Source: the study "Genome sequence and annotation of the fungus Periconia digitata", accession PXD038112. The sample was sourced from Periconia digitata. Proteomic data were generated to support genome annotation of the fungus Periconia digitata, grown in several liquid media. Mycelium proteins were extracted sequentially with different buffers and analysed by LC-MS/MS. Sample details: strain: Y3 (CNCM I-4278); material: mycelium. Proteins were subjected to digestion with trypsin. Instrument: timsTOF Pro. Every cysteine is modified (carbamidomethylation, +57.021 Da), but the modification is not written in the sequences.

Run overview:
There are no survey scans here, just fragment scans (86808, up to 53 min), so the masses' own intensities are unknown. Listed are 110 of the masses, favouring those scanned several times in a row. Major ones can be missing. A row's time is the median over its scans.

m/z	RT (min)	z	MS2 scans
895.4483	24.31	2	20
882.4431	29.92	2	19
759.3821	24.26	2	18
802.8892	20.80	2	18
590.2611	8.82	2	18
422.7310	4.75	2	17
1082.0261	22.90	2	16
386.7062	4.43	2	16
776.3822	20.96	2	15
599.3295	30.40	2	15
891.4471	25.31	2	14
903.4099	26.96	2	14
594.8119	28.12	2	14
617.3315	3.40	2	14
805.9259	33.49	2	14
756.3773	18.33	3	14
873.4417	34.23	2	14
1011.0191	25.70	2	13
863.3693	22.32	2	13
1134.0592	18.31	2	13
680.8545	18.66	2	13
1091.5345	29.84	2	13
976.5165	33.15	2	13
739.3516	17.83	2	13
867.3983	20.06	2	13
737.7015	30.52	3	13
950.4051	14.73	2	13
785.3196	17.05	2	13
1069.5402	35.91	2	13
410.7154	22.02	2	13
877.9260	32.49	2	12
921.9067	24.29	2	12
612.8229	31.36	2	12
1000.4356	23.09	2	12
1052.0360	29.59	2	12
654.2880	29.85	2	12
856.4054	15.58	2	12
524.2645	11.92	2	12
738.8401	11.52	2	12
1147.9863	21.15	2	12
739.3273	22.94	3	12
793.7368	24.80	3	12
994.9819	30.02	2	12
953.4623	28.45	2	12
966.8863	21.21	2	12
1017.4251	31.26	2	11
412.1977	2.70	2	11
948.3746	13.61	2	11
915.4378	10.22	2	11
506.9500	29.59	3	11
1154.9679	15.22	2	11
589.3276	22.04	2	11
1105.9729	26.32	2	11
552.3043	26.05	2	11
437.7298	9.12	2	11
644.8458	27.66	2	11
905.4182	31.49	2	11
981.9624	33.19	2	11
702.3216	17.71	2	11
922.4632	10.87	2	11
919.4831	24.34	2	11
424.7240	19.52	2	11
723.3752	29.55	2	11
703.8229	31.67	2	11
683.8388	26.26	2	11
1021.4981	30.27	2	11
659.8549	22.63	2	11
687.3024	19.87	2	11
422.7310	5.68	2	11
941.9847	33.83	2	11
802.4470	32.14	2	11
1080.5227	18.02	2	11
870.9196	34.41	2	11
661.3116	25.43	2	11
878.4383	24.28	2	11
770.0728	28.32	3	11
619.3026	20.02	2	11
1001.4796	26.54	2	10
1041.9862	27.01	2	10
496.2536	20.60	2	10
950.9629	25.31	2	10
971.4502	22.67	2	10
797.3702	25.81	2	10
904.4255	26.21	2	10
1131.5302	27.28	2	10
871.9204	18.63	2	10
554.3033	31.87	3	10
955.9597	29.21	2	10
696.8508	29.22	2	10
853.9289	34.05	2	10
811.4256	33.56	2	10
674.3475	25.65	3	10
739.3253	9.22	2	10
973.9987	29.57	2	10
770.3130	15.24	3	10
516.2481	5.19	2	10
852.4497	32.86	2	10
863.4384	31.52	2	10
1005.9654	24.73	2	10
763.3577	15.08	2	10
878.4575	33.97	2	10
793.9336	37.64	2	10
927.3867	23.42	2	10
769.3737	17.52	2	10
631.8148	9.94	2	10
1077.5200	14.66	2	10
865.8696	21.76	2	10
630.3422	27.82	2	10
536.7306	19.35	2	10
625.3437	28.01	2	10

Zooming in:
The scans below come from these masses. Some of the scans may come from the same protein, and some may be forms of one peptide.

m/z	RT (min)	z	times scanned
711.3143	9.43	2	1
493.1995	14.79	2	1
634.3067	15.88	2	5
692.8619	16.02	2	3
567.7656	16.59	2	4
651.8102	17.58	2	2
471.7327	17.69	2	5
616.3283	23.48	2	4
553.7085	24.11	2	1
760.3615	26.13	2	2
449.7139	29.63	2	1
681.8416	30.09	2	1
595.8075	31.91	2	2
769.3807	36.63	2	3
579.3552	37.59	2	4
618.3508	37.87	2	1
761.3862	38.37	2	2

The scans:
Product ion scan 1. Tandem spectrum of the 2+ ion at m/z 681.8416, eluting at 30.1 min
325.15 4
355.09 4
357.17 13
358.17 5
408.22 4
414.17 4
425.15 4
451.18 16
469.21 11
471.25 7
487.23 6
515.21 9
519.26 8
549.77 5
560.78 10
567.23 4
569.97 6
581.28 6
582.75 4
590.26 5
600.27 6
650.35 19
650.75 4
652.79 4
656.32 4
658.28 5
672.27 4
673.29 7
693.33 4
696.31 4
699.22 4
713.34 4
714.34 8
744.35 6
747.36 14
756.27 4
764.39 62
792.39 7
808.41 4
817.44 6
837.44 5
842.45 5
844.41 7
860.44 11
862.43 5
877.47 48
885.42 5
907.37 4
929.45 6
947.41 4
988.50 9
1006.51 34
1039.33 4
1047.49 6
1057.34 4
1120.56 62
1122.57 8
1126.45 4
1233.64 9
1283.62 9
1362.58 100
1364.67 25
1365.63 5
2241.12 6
Ions assigned: 408.22 = y3 +FNK | 650.35 = y5 +LE | 764.39 = y6 +N | 877.47 = y7 +L | 1006.51 = y8 +E | 1120.56 = y9 +N | 560.78 = y9(2+) | 1233.64 = y10 +I | 357.17 = b3 +EIN | 713.34 = b6 +ELN | 519.26 = y4-18 | 747.36 = y6-17 | 860.44 = y7-17 | 988.50 = y8-18 | 581.28 = b5-18 | 696.31 = b6-17 | 808.41 = b7-18
Best match: EINELNLEFNK
Chance of being right: 99%

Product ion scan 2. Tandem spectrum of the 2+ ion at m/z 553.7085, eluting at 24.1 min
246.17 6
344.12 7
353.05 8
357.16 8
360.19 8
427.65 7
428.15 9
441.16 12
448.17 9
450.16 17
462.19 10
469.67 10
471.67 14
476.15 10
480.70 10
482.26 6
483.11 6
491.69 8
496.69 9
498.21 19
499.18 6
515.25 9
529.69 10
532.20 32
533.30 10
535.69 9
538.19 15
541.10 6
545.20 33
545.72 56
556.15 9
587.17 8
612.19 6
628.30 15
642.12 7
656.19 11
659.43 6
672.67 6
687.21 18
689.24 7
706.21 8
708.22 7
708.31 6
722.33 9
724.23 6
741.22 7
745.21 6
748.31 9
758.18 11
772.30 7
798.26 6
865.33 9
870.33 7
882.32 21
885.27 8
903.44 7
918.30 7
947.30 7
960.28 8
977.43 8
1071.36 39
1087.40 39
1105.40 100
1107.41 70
Ions assigned: -
Best match: unidentified

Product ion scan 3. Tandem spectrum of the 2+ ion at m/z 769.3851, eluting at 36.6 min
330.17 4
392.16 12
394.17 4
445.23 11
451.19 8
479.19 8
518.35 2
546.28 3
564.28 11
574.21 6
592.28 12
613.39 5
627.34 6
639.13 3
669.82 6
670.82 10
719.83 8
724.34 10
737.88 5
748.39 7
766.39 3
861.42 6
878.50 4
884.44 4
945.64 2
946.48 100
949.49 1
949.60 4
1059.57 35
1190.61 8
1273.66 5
Ions assigned: 748.39 = y6 | 946.48 = y8 +PT | 1059.57 = y9 +L | 1190.61 = y10 +M | 479.19 = b4 | 592.28 = b5 +L | 564.28 = a5 | 392.16 = int LM(ox)M
Best match: SLM(ox)MLPTDMEIIK
Chance of being right: 85%
Alternatives: SLMM(ox)LPTDMEIIK 5%
The doubt is over which residue is modified.

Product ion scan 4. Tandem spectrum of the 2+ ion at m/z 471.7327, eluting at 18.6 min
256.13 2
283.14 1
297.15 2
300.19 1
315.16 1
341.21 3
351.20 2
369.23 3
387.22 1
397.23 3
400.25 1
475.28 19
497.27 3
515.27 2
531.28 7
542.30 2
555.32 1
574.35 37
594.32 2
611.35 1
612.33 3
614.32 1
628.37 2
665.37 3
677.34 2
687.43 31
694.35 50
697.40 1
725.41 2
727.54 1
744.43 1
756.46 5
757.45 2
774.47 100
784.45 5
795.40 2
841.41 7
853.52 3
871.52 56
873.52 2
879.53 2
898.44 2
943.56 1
Ions assigned: 531.28 = y4 | 694.35 = y5 +Y | 795.40 = y6 +T | 677.34 = y5-17
Best match: FTYNLER
Chance of being right: 90%

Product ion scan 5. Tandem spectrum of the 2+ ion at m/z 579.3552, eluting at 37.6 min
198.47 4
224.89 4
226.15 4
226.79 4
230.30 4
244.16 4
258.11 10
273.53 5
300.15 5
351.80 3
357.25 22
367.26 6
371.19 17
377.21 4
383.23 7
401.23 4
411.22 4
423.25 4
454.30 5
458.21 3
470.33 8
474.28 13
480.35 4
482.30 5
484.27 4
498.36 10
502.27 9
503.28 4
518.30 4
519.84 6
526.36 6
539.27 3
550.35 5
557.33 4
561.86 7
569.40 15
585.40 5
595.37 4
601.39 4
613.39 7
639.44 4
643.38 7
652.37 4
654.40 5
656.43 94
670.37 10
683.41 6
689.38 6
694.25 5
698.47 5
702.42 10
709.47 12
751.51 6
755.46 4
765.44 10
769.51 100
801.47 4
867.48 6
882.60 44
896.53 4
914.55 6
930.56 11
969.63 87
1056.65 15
Ions assigned: 244.16 = y2 +PK | 357.25 = y3 +L | 470.33 = y4 +I | 569.40 = y5 +V | 656.43 = y6 +S | 769.51 = y7 +L | 882.60 = y8 +L | 969.63 = y9 +S | 1056.65 = y10 +S | 801.47 = b8 | 914.55 = b9 +L | 226.15 = y2-18 | 751.51 = y7-18 | 519.84 = y10-18(2+) | 258.11 = b3-18 | 371.19 = b4-18 | 484.27 = b5-18 | 670.37 = b7-18 | 896.53 = b9-18 | 401.23 = int SSLL
Best match: TSSLLSVILPK
Chance of being right: 99%

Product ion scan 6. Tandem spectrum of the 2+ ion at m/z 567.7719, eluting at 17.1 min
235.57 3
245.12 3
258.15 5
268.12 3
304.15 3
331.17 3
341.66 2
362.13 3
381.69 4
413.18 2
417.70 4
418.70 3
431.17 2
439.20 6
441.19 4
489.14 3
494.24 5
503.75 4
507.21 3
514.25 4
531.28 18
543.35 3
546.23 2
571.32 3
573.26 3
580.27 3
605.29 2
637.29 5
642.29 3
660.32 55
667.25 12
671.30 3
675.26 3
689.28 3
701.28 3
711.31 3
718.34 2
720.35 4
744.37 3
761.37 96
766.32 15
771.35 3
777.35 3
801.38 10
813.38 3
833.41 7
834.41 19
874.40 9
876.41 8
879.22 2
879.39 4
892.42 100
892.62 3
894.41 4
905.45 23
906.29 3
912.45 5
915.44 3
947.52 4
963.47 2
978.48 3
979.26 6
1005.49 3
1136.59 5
Ions assigned: 304.15 = y2 +ER | 531.28 = y4 +NI | 660.32 = y5 +E | 761.37 = y6 +T | 892.42 = y7 +M | 1005.49 = y8 +I | 874.40 = y7-18 | 494.24 = y8-18(2+) | 701.28 = b6-17 | 813.38 = b7-18
Best match: EIMTENIER
Chance of being right: 99%

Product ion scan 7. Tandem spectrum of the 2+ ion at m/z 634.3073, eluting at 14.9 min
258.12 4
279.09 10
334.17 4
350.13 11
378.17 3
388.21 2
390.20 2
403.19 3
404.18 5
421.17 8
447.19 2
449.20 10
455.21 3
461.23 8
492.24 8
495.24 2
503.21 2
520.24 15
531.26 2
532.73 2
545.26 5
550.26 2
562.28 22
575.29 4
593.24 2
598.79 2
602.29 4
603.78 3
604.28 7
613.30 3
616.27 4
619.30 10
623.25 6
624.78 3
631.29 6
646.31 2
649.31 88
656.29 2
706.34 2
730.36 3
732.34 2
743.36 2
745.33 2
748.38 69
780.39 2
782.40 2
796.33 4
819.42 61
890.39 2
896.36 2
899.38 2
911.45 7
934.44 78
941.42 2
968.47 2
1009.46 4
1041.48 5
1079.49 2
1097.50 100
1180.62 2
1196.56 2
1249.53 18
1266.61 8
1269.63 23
Ions assigned: 461.23 = y4 | 562.28 = y5 +T | 649.31 = y6 +S | 748.38 = y7 +V | 819.42 = y8 +A | 934.44 = y9 +D | 1097.50 = y10 +Y | 1196.56 = y11 +V | 598.79 = y11(2+) | 334.17 = b3 +AVY | 449.20 = b4 +D | 520.24 = b5 +A | 619.30 = b6 +V | 730.36 = y7-18 | 1079.49 = y10-18 | 492.24 = a5 | 279.09 = int YD | 350.13 = int YDA | 378.17 = int VYD
Best match: AVYDAVSTANEK
Chance of being right: 99%

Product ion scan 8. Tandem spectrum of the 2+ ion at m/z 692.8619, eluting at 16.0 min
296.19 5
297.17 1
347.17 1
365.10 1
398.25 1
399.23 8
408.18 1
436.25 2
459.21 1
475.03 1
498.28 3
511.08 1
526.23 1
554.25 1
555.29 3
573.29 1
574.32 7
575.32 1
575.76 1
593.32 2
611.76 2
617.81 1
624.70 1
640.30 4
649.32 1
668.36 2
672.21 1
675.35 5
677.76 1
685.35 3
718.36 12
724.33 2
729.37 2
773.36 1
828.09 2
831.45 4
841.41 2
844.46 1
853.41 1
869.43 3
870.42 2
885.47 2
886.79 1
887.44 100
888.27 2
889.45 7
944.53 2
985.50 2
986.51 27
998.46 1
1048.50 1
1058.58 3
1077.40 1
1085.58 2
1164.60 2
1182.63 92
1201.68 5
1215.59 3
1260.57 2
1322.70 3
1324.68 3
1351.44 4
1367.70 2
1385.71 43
Ions assigned: 574.32 = y5 | 887.44 = y8 +PDT | 986.51 = y9 +V | 1085.58 = y10 +V | 1182.63 = y11 +P | 399.23 = b4 | 498.28 = b5 +V | 773.36 = y7-17 | 869.43 = y8-18 | 870.42 = y8-17 | 296.19 = int PVV | 640.30 = int PDTPTQ
Best match: TTPVVPDTPTQTK
Chance of being right: 90%

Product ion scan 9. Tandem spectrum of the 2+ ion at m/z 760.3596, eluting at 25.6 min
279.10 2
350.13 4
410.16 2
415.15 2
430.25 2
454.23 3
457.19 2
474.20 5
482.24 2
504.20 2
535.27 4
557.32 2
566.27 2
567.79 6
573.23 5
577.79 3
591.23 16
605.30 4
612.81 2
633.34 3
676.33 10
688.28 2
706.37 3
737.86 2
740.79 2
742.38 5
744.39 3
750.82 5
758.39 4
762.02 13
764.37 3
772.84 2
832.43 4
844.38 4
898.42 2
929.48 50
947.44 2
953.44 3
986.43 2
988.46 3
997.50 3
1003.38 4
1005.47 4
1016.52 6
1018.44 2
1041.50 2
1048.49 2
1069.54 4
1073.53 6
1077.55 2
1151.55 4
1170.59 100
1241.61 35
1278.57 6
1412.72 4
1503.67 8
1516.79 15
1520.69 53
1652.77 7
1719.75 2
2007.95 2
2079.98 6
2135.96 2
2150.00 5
Ions assigned: 605.30 = y5 | 676.33 = y6 +A | 832.43 = y8 +GV | 929.48 = y9 +P | 1016.52 = y10 +S | 1073.53 = y11 +G | 1170.59 = y12 +P | 1241.61 = y13 +A | 279.10 = b2 +YD | 350.13 = b3 +A | 504.20 = b5 +PG | 591.23 = b6 +S | 688.28 = b7 +P | 844.38 = b9 +GV | 986.43 = b11 +AA | 758.39 = y7-17 | 612.81 = y13-17(2+) | 573.23 = b6-18
Best match: YDAPGSPGVAAEVMR
Chance of being right: 99%

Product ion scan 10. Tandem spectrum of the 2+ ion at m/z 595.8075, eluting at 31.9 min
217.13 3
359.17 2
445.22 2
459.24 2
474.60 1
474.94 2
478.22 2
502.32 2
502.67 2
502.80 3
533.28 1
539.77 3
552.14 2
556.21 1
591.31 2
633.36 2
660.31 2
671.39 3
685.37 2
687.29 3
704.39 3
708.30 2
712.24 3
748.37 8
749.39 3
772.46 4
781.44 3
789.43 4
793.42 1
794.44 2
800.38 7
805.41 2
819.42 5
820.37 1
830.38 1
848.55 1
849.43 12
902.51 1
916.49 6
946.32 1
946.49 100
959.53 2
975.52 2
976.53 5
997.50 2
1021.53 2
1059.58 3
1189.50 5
Ions assigned: 502.32 = y4 | 633.36 = y5 +M | 849.43 = y7 +TD | 946.49 = y8 +P | 1059.58 = y9 +L | 217.13 = a2
Best match: MLPTDMEIIK
Chance of being right: 98%

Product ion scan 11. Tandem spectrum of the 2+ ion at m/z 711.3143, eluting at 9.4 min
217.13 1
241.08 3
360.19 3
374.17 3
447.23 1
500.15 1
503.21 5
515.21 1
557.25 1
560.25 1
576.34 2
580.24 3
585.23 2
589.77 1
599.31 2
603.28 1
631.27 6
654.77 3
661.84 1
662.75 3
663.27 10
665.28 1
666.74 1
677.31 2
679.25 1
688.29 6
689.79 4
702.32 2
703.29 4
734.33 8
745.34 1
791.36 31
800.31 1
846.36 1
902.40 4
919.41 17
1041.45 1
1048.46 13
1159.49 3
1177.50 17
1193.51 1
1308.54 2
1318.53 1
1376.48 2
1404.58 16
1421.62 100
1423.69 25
Ions assigned: 360.19 = y3 +GQR | 447.23 = y4 +S | 677.31 = y6 +TE | 734.33 = y7 +G | 791.36 = y8 +G | 919.41 = y9 +Q | 1048.46 = y10 +E | 1177.50 = y11 +E | 1308.54 = y12 +M | 654.77 = y12(2+) | 374.17 = b3 +LME | 503.21 = b4 +E | 631.27 = b5 +Q | 688.29 = b6 +G | 846.36 = b8 +GT | 902.40 = y9-17 | 1159.49 = y11-18 | 580.24 = y11-18(2+) | 217.13 = a2 | 603.28 = a5 | 1421.62 = p
Best match: LMEEQGGTESGQR
Chance of being right: 99%

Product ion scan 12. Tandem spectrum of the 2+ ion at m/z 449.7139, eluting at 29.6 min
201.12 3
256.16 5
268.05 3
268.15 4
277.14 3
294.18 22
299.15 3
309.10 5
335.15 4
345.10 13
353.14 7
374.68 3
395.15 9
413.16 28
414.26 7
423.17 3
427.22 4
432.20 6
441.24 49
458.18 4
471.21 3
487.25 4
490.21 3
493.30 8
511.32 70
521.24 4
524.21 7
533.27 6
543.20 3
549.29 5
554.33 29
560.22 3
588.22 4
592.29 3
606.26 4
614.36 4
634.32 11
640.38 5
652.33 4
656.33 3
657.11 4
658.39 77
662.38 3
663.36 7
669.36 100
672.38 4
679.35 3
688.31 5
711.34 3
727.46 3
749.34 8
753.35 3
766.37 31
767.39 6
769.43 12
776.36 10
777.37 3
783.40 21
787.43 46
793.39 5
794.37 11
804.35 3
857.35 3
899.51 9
Ions assigned: 294.18 = y2 +FK | 441.24 = y3 +F | 554.33 = y4 +L | 669.36 = y5 +D | 783.40 = y6 +N | 345.10 = b3 +DND | 458.18 = b4 +L | 652.33 = y5-17 | 766.37 = y6-17 | 588.22 = b5-17
Best match: DNDLFFK
Chance of being right: 99%

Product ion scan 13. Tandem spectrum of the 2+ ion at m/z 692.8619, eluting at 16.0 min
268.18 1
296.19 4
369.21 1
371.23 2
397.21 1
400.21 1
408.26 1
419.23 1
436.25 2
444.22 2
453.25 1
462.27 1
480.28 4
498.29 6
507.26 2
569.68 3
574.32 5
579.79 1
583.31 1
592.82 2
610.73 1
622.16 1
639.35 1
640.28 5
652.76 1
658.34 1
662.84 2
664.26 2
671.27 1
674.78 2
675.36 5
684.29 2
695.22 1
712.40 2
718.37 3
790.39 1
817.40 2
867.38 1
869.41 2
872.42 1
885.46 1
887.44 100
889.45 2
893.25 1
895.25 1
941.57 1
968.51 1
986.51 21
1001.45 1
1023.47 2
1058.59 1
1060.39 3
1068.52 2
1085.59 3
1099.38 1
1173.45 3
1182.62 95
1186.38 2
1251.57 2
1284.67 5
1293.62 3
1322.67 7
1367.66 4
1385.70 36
Same precursor as scan 8 and at about the same time. The peaks in common include scan 8's b5, y5, y8, y9, y10 and y11.
Ions assigned: 574.32 = y5 | 675.36 = y6 +T | 790.39 = y7 +D | 887.44 = y8 +P | 444.22 = y8(2+) | 986.51 = y9 +V | 1085.59 = y10 +V | 1182.62 = y11 +P | 498.29 = b5 | 658.34 = y6-17 | 968.51 = y9-18 | 583.31 = y11-17(2+) | 480.28 = b5-18 | 296.19 = int PVV
Best match: TTPVVPDTPTQTK
Chance of being right: 99%

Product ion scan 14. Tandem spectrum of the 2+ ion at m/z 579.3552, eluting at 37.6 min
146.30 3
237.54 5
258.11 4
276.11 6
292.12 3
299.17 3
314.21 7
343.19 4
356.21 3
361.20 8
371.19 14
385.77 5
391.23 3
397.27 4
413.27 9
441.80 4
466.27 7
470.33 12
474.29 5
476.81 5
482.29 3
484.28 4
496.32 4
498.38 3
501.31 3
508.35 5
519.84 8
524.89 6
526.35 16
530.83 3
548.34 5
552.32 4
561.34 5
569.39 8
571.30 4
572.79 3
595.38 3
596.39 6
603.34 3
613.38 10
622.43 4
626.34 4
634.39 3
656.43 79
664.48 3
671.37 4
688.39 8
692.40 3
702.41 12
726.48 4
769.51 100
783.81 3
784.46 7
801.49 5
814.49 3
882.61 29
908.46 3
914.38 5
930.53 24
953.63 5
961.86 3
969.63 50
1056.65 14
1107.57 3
The same precursor as scan 5 and at about the same time. The peaks in common include scan 5's y4, y5, y6, y7, y8, y9 and y10.
Ions assigned: 470.33 = y4 | 569.39 = y5 +V | 656.43 = y6 +S | 769.51 = y7 +L | 882.61 = y8 +L | 441.80 = y8(2+) | 969.63 = y9 +S | 1056.65 = y10 +S | 276.11 = b3 +TSS | 688.39 = b7 | 476.81 = y9-17(2+) | 519.84 = y10-18(2+) | 258.11 = b3-18 | 371.19 = b4-18 | 484.28 = b5-18 | 571.30 = b6-18 | 314.21 = int SLL
Best match: TSSLLSVILPK
Chance of being right: 99%

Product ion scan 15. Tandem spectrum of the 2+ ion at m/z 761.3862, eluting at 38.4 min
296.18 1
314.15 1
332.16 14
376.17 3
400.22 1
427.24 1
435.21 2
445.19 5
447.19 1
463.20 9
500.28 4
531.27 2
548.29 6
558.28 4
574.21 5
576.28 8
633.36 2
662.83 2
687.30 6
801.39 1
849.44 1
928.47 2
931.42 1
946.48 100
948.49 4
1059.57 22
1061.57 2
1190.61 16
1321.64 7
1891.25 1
Compared with scan 3, the neutral mass is about 16.00 Da lighter. Recurring here: scan 3's y8, y9 and y10. Moved by the same mass: scan 3's b4 to 463.20, b5 to 576.28.
Ions assigned: 633.36 = y5 | 849.44 = y7 +TD | 946.48 = y8 +P | 1059.57 = y9 +L | 1190.61 = y10 +M | 1321.64 = y11 +M | 332.16 = b3 +SLM | 463.20 = b4 +M | 576.28 = b5 +L | 928.47 = y8-18 | 314.15 = b3-18 | 445.19 = b4-18 | 558.28 = b5-18 | 435.21 = a4 | 548.29 = a5 | 376.17 = int LMM | 574.21 = int PTDME | 687.30 = int PTDMEI
Best match: SLMMLPTDMEIIK
Chance of being right: 99%

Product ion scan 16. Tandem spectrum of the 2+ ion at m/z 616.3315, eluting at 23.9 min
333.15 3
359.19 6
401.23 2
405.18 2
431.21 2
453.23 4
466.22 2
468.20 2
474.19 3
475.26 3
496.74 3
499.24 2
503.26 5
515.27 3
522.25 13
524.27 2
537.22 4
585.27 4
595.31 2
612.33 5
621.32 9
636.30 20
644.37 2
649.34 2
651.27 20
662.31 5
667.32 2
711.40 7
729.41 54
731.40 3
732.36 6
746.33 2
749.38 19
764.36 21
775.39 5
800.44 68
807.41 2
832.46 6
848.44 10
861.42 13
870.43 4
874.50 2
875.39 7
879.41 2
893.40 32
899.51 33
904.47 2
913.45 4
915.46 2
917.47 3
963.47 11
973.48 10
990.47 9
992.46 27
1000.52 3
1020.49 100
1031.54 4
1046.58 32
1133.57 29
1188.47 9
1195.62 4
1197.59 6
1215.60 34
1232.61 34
Ions assigned: 729.41 = y7 | 800.44 = y8 +A | 899.51 = y9 +V | 1046.58 = y10 +F | 333.15 = b3 +GQF | 503.26 = b5 +VA | 711.40 = y7-18
Best match: GQFVAPEGSLVK
Chance of being right: 80%
Alternatives: something unlisted 20%
Likely interfering peptide: VLGDVQVYPDK (2+, m/z 616.82): 359.19 = y3 | 522.25 = y4 | 612.33 = b6 | 621.32 = y5 | 749.38 = y6 | 848.44 = y7 | 963.47 = y8 | 1020.49 = y9 | 1133.57 = y10

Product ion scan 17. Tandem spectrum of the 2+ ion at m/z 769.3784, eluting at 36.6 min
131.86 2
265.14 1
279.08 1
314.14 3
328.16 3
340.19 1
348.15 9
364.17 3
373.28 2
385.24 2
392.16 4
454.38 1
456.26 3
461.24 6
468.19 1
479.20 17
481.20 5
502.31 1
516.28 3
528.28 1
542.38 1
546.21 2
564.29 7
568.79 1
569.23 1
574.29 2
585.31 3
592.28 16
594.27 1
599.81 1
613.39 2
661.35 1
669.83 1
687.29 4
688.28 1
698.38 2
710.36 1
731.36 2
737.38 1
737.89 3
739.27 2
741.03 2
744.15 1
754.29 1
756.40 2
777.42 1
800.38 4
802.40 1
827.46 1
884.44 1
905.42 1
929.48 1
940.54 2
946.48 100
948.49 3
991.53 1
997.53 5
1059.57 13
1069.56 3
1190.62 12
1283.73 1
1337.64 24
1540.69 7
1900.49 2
The same precursor as scan 3 and at about the same time. The peaks in common include that scan's b4, b5, y8, y9 and y10.
Ions assigned: 373.28 = y3 +IIK | 946.48 = y8 | 1059.57 = y9 +L | 1190.62 = y10 +M | 1337.64 = y11 +M(ox) | 348.15 = b3 +SLM(ox) | 479.20 = b4 +M | 592.28 = b5 +L | 905.42 = b8 +PTD | 731.36 = y6-17 | 929.48 = y8-17 | 564.29 = a5 | 737.38 = p-64(2+) | 279.08 = int M(ox)M | 687.29 = int PTDMEI
Best match: SLM(ox)MLPTDMEIIK
Chance of being right: 99%

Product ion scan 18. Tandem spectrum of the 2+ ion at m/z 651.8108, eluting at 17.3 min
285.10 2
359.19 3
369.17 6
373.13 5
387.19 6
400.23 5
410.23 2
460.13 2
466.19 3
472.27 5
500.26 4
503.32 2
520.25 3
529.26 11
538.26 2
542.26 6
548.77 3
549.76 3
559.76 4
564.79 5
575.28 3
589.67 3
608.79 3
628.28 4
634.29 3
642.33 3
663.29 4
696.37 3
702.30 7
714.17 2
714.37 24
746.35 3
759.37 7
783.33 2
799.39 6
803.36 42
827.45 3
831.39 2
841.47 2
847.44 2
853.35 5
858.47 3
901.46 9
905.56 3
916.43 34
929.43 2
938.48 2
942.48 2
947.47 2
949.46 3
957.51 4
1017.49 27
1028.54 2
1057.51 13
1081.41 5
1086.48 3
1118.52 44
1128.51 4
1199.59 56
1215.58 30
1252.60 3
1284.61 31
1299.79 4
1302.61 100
Ions assigned: 702.30 = y5 | 803.36 = y6 +T | 916.43 = y7 +L | 1017.49 = y8 +T | 1118.52 = y9 +T | 559.76 = y9(2+) | 1215.58 = y10 +P | 387.19 = b4 | 500.26 = b5 +L | 369.17 = b4-18 | 359.19 = a4 | 472.27 = a5 | 1302.61 = p
Best match: SPTTLTNDYYK
Chance of being right: 99%

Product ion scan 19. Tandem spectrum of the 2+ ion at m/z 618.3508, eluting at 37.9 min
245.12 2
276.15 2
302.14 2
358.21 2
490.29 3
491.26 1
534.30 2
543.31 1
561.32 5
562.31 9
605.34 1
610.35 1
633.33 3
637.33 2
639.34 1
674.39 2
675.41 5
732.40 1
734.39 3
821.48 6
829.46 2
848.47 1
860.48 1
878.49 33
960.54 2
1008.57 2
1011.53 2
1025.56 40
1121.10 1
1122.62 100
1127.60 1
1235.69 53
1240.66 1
Ions assigned: 276.15 = y2 +EK | 490.29 = y4 +TI | 561.32 = y5 +A | 821.48 = y7 +FL | 878.49 = y8 +G | 1025.56 = y9 +F | 1122.62 = y10 +P | 358.21 = b3 +IPF | 562.31 = b5 +GF | 960.54 = b9 | 543.31 = y5-18 | 860.48 = y8-18 | 829.46 = b8-18 | 633.33 = int PFGFLA
Best match: IPFGFLATIEK
Chance of being right: 99%

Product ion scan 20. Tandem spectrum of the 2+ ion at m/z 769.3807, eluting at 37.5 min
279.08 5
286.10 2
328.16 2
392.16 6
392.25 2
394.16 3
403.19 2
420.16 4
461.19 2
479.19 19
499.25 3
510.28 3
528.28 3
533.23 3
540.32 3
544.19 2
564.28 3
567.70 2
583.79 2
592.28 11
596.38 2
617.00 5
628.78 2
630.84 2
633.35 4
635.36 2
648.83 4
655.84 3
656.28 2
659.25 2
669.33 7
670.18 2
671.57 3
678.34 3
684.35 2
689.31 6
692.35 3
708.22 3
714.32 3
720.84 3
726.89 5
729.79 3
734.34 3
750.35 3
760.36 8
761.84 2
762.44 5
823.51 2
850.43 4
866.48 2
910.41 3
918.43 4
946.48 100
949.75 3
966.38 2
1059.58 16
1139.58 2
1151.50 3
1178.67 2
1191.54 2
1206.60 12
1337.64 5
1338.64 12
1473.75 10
The same precursor as scan 17. A modification may sit on another residue here, which would move the fragments between the two sites. Shared peaks include scan 17's b4, b5, y8, y9 and y11.
Ions assigned: 633.35 = y5 | 946.48 = y8 +PTD | 1059.58 = y9 +L | 1206.60 = y10 +M(ox) | 1337.64 = y11 +M | 669.33 = y11(2+) | 479.19 = b4 | 592.28 = b5 +L | 461.19 = b4-18 | 528.28 = b5-64 | 279.08 = int MM(ox)
Best match: SLMM(ox)LPTDMEIIK
Chance of being right: 90%

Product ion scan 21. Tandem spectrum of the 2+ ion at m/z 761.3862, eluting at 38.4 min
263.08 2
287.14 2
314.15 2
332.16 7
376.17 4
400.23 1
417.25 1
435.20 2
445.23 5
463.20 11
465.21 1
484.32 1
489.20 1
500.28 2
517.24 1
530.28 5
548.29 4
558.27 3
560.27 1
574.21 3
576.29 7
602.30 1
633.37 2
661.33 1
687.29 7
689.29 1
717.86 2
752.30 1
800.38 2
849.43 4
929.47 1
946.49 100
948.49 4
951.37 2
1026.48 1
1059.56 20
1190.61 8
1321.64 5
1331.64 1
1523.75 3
Same precursor as scan 15 and at about the same time. Recurring here: that scan's b4, b5, y5, y7, y8, y9, y10 and y11.
Ions assigned: 633.37 = y5 | 849.43 = y7 +TD | 946.49 = y8 +P | 1059.56 = y9 +L | 1190.61 = y10 +M | 1321.64 = y11 +M | 661.33 = y11(2+) | 717.86 = y12(2+) +L | 332.16 = b3 +SLM | 463.20 = b4 +M | 576.29 = b5 +L | 484.32 = y4-18 | 929.47 = y8-17 | 314.15 = b3-18 | 558.27 = b5-18 | 435.20 = a4 | 548.29 = a5 | 376.17 = int LMM | 489.20 = int DMEI | 574.21 = int PTDME | 687.29 = int PTDMEI
Best match: SLMMLPTDMEIIK
Chance of being right: 99%

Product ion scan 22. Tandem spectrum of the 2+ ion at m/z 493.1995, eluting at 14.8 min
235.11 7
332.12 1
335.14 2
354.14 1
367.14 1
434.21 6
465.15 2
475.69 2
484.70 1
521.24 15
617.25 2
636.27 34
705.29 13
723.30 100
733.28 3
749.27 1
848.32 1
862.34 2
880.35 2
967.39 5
Ions assigned: 434.21 = y3 +VCR | 521.24 = y4 +S | 636.27 = y5 +D | 723.30 = y6 +S | 465.15 = b4 | 705.29 = y6-18 | 332.12 = b3-18 | 235.11 = a2
Best match: DFSDSVCR
Chance of being right: 99%

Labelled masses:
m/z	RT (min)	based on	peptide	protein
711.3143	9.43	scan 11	LMEEQGGTESGQR	Synaptobrevin homolog YKT6 (A0A9W4XJ70)
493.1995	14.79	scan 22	DFSDSVCR	Peroxidase (A0A9W4ULI4)
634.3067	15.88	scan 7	AVYDAVSTANEK	Extradiol ring-cleavage dioxygenase class III enzyme subunit B domain-containing protein (A0A9W4XLG4)
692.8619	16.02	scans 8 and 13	TTPVVPDTPTQTK	5'-3' exoribonuclease (A0A9W4XMT0)
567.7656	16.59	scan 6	EIMTENIER	Synaptobrevin homolog YKT6 (A0A9W4XJ70)
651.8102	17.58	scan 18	SPTTLTNDYYK	Peroxidase (A0A9W4ULI4)
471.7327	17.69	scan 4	FTYNLER	5'-3' exoribonuclease (A0A9W4XMT0)
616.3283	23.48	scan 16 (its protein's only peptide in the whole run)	GQFVAPEGSLVK (uncertain)	Bromo domain-containing protein (A0A9W4XP11), if the peptide is right (rests on one peptide)
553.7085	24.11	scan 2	unassigned	-
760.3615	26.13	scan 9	YDAPGSPGVAAEVMR	Extradiol ring-cleavage dioxygenase class III enzyme subunit B domain-containing protein (A0A9W4XLG4)
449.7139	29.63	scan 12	DNDLFFK	Peroxidase (A0A9W4ULI4)
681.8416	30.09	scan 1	EINELNLEFNK	Extradiol ring-cleavage dioxygenase class III enzyme subunit B domain-containing protein (A0A9W4XLG4)
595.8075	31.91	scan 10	MLPTDMEIIK	Peroxidase (A0A9W4ULI4)
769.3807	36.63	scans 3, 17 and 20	SLM(ox)MLPTDMEIIK	Peroxidase (A0A9W4ULI4)
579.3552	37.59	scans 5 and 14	TSSLLSVILPK	Synaptobrevin homolog YKT6 (A0A9W4XJ70)
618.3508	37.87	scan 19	IPFGFLATIEK	Synaptobrevin homolog YKT6 (A0A9W4XJ70)
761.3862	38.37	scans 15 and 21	SLMMLPTDMEIIK	Peroxidase (A0A9W4ULI4)

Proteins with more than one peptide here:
- Scans 1, 7 and 9: 3 peptides of Extradiol ring-cleavage dioxygenase class III enzyme subunit B domain-containing protein (PDIGIT_LOCUS9430, A0A9W4XLG4). These scans cover residues 114-128 and 221-243 of its 304 residues.
- Scans 3, 10, 12, 15, 17, 18, 20, 21 and 22: 5 peptides of Peroxidase (PDIGIT_LOCUS11317, A0A9W4ULI4). These scans cover residues 276-286, 311-323 and 337-351 of its 374 residues.
- Scans 4, 8 and 13: 2 peptides of 5'-3' exoribonuclease (PDIGIT_LOCUS3846, A0A9W4XMT0). These scans cover residues 335-341 and 553-565 of its 1041 residues.
- Scans 5, 6, 11, 14 and 19: 4 peptides of Synaptobrevin homolog YKT6 (PDIGIT_LOCUS125, A0A9W4XJ70). These scans cover residues 80-90, 142-152, 183-195 and 210-218 of its 292 residues.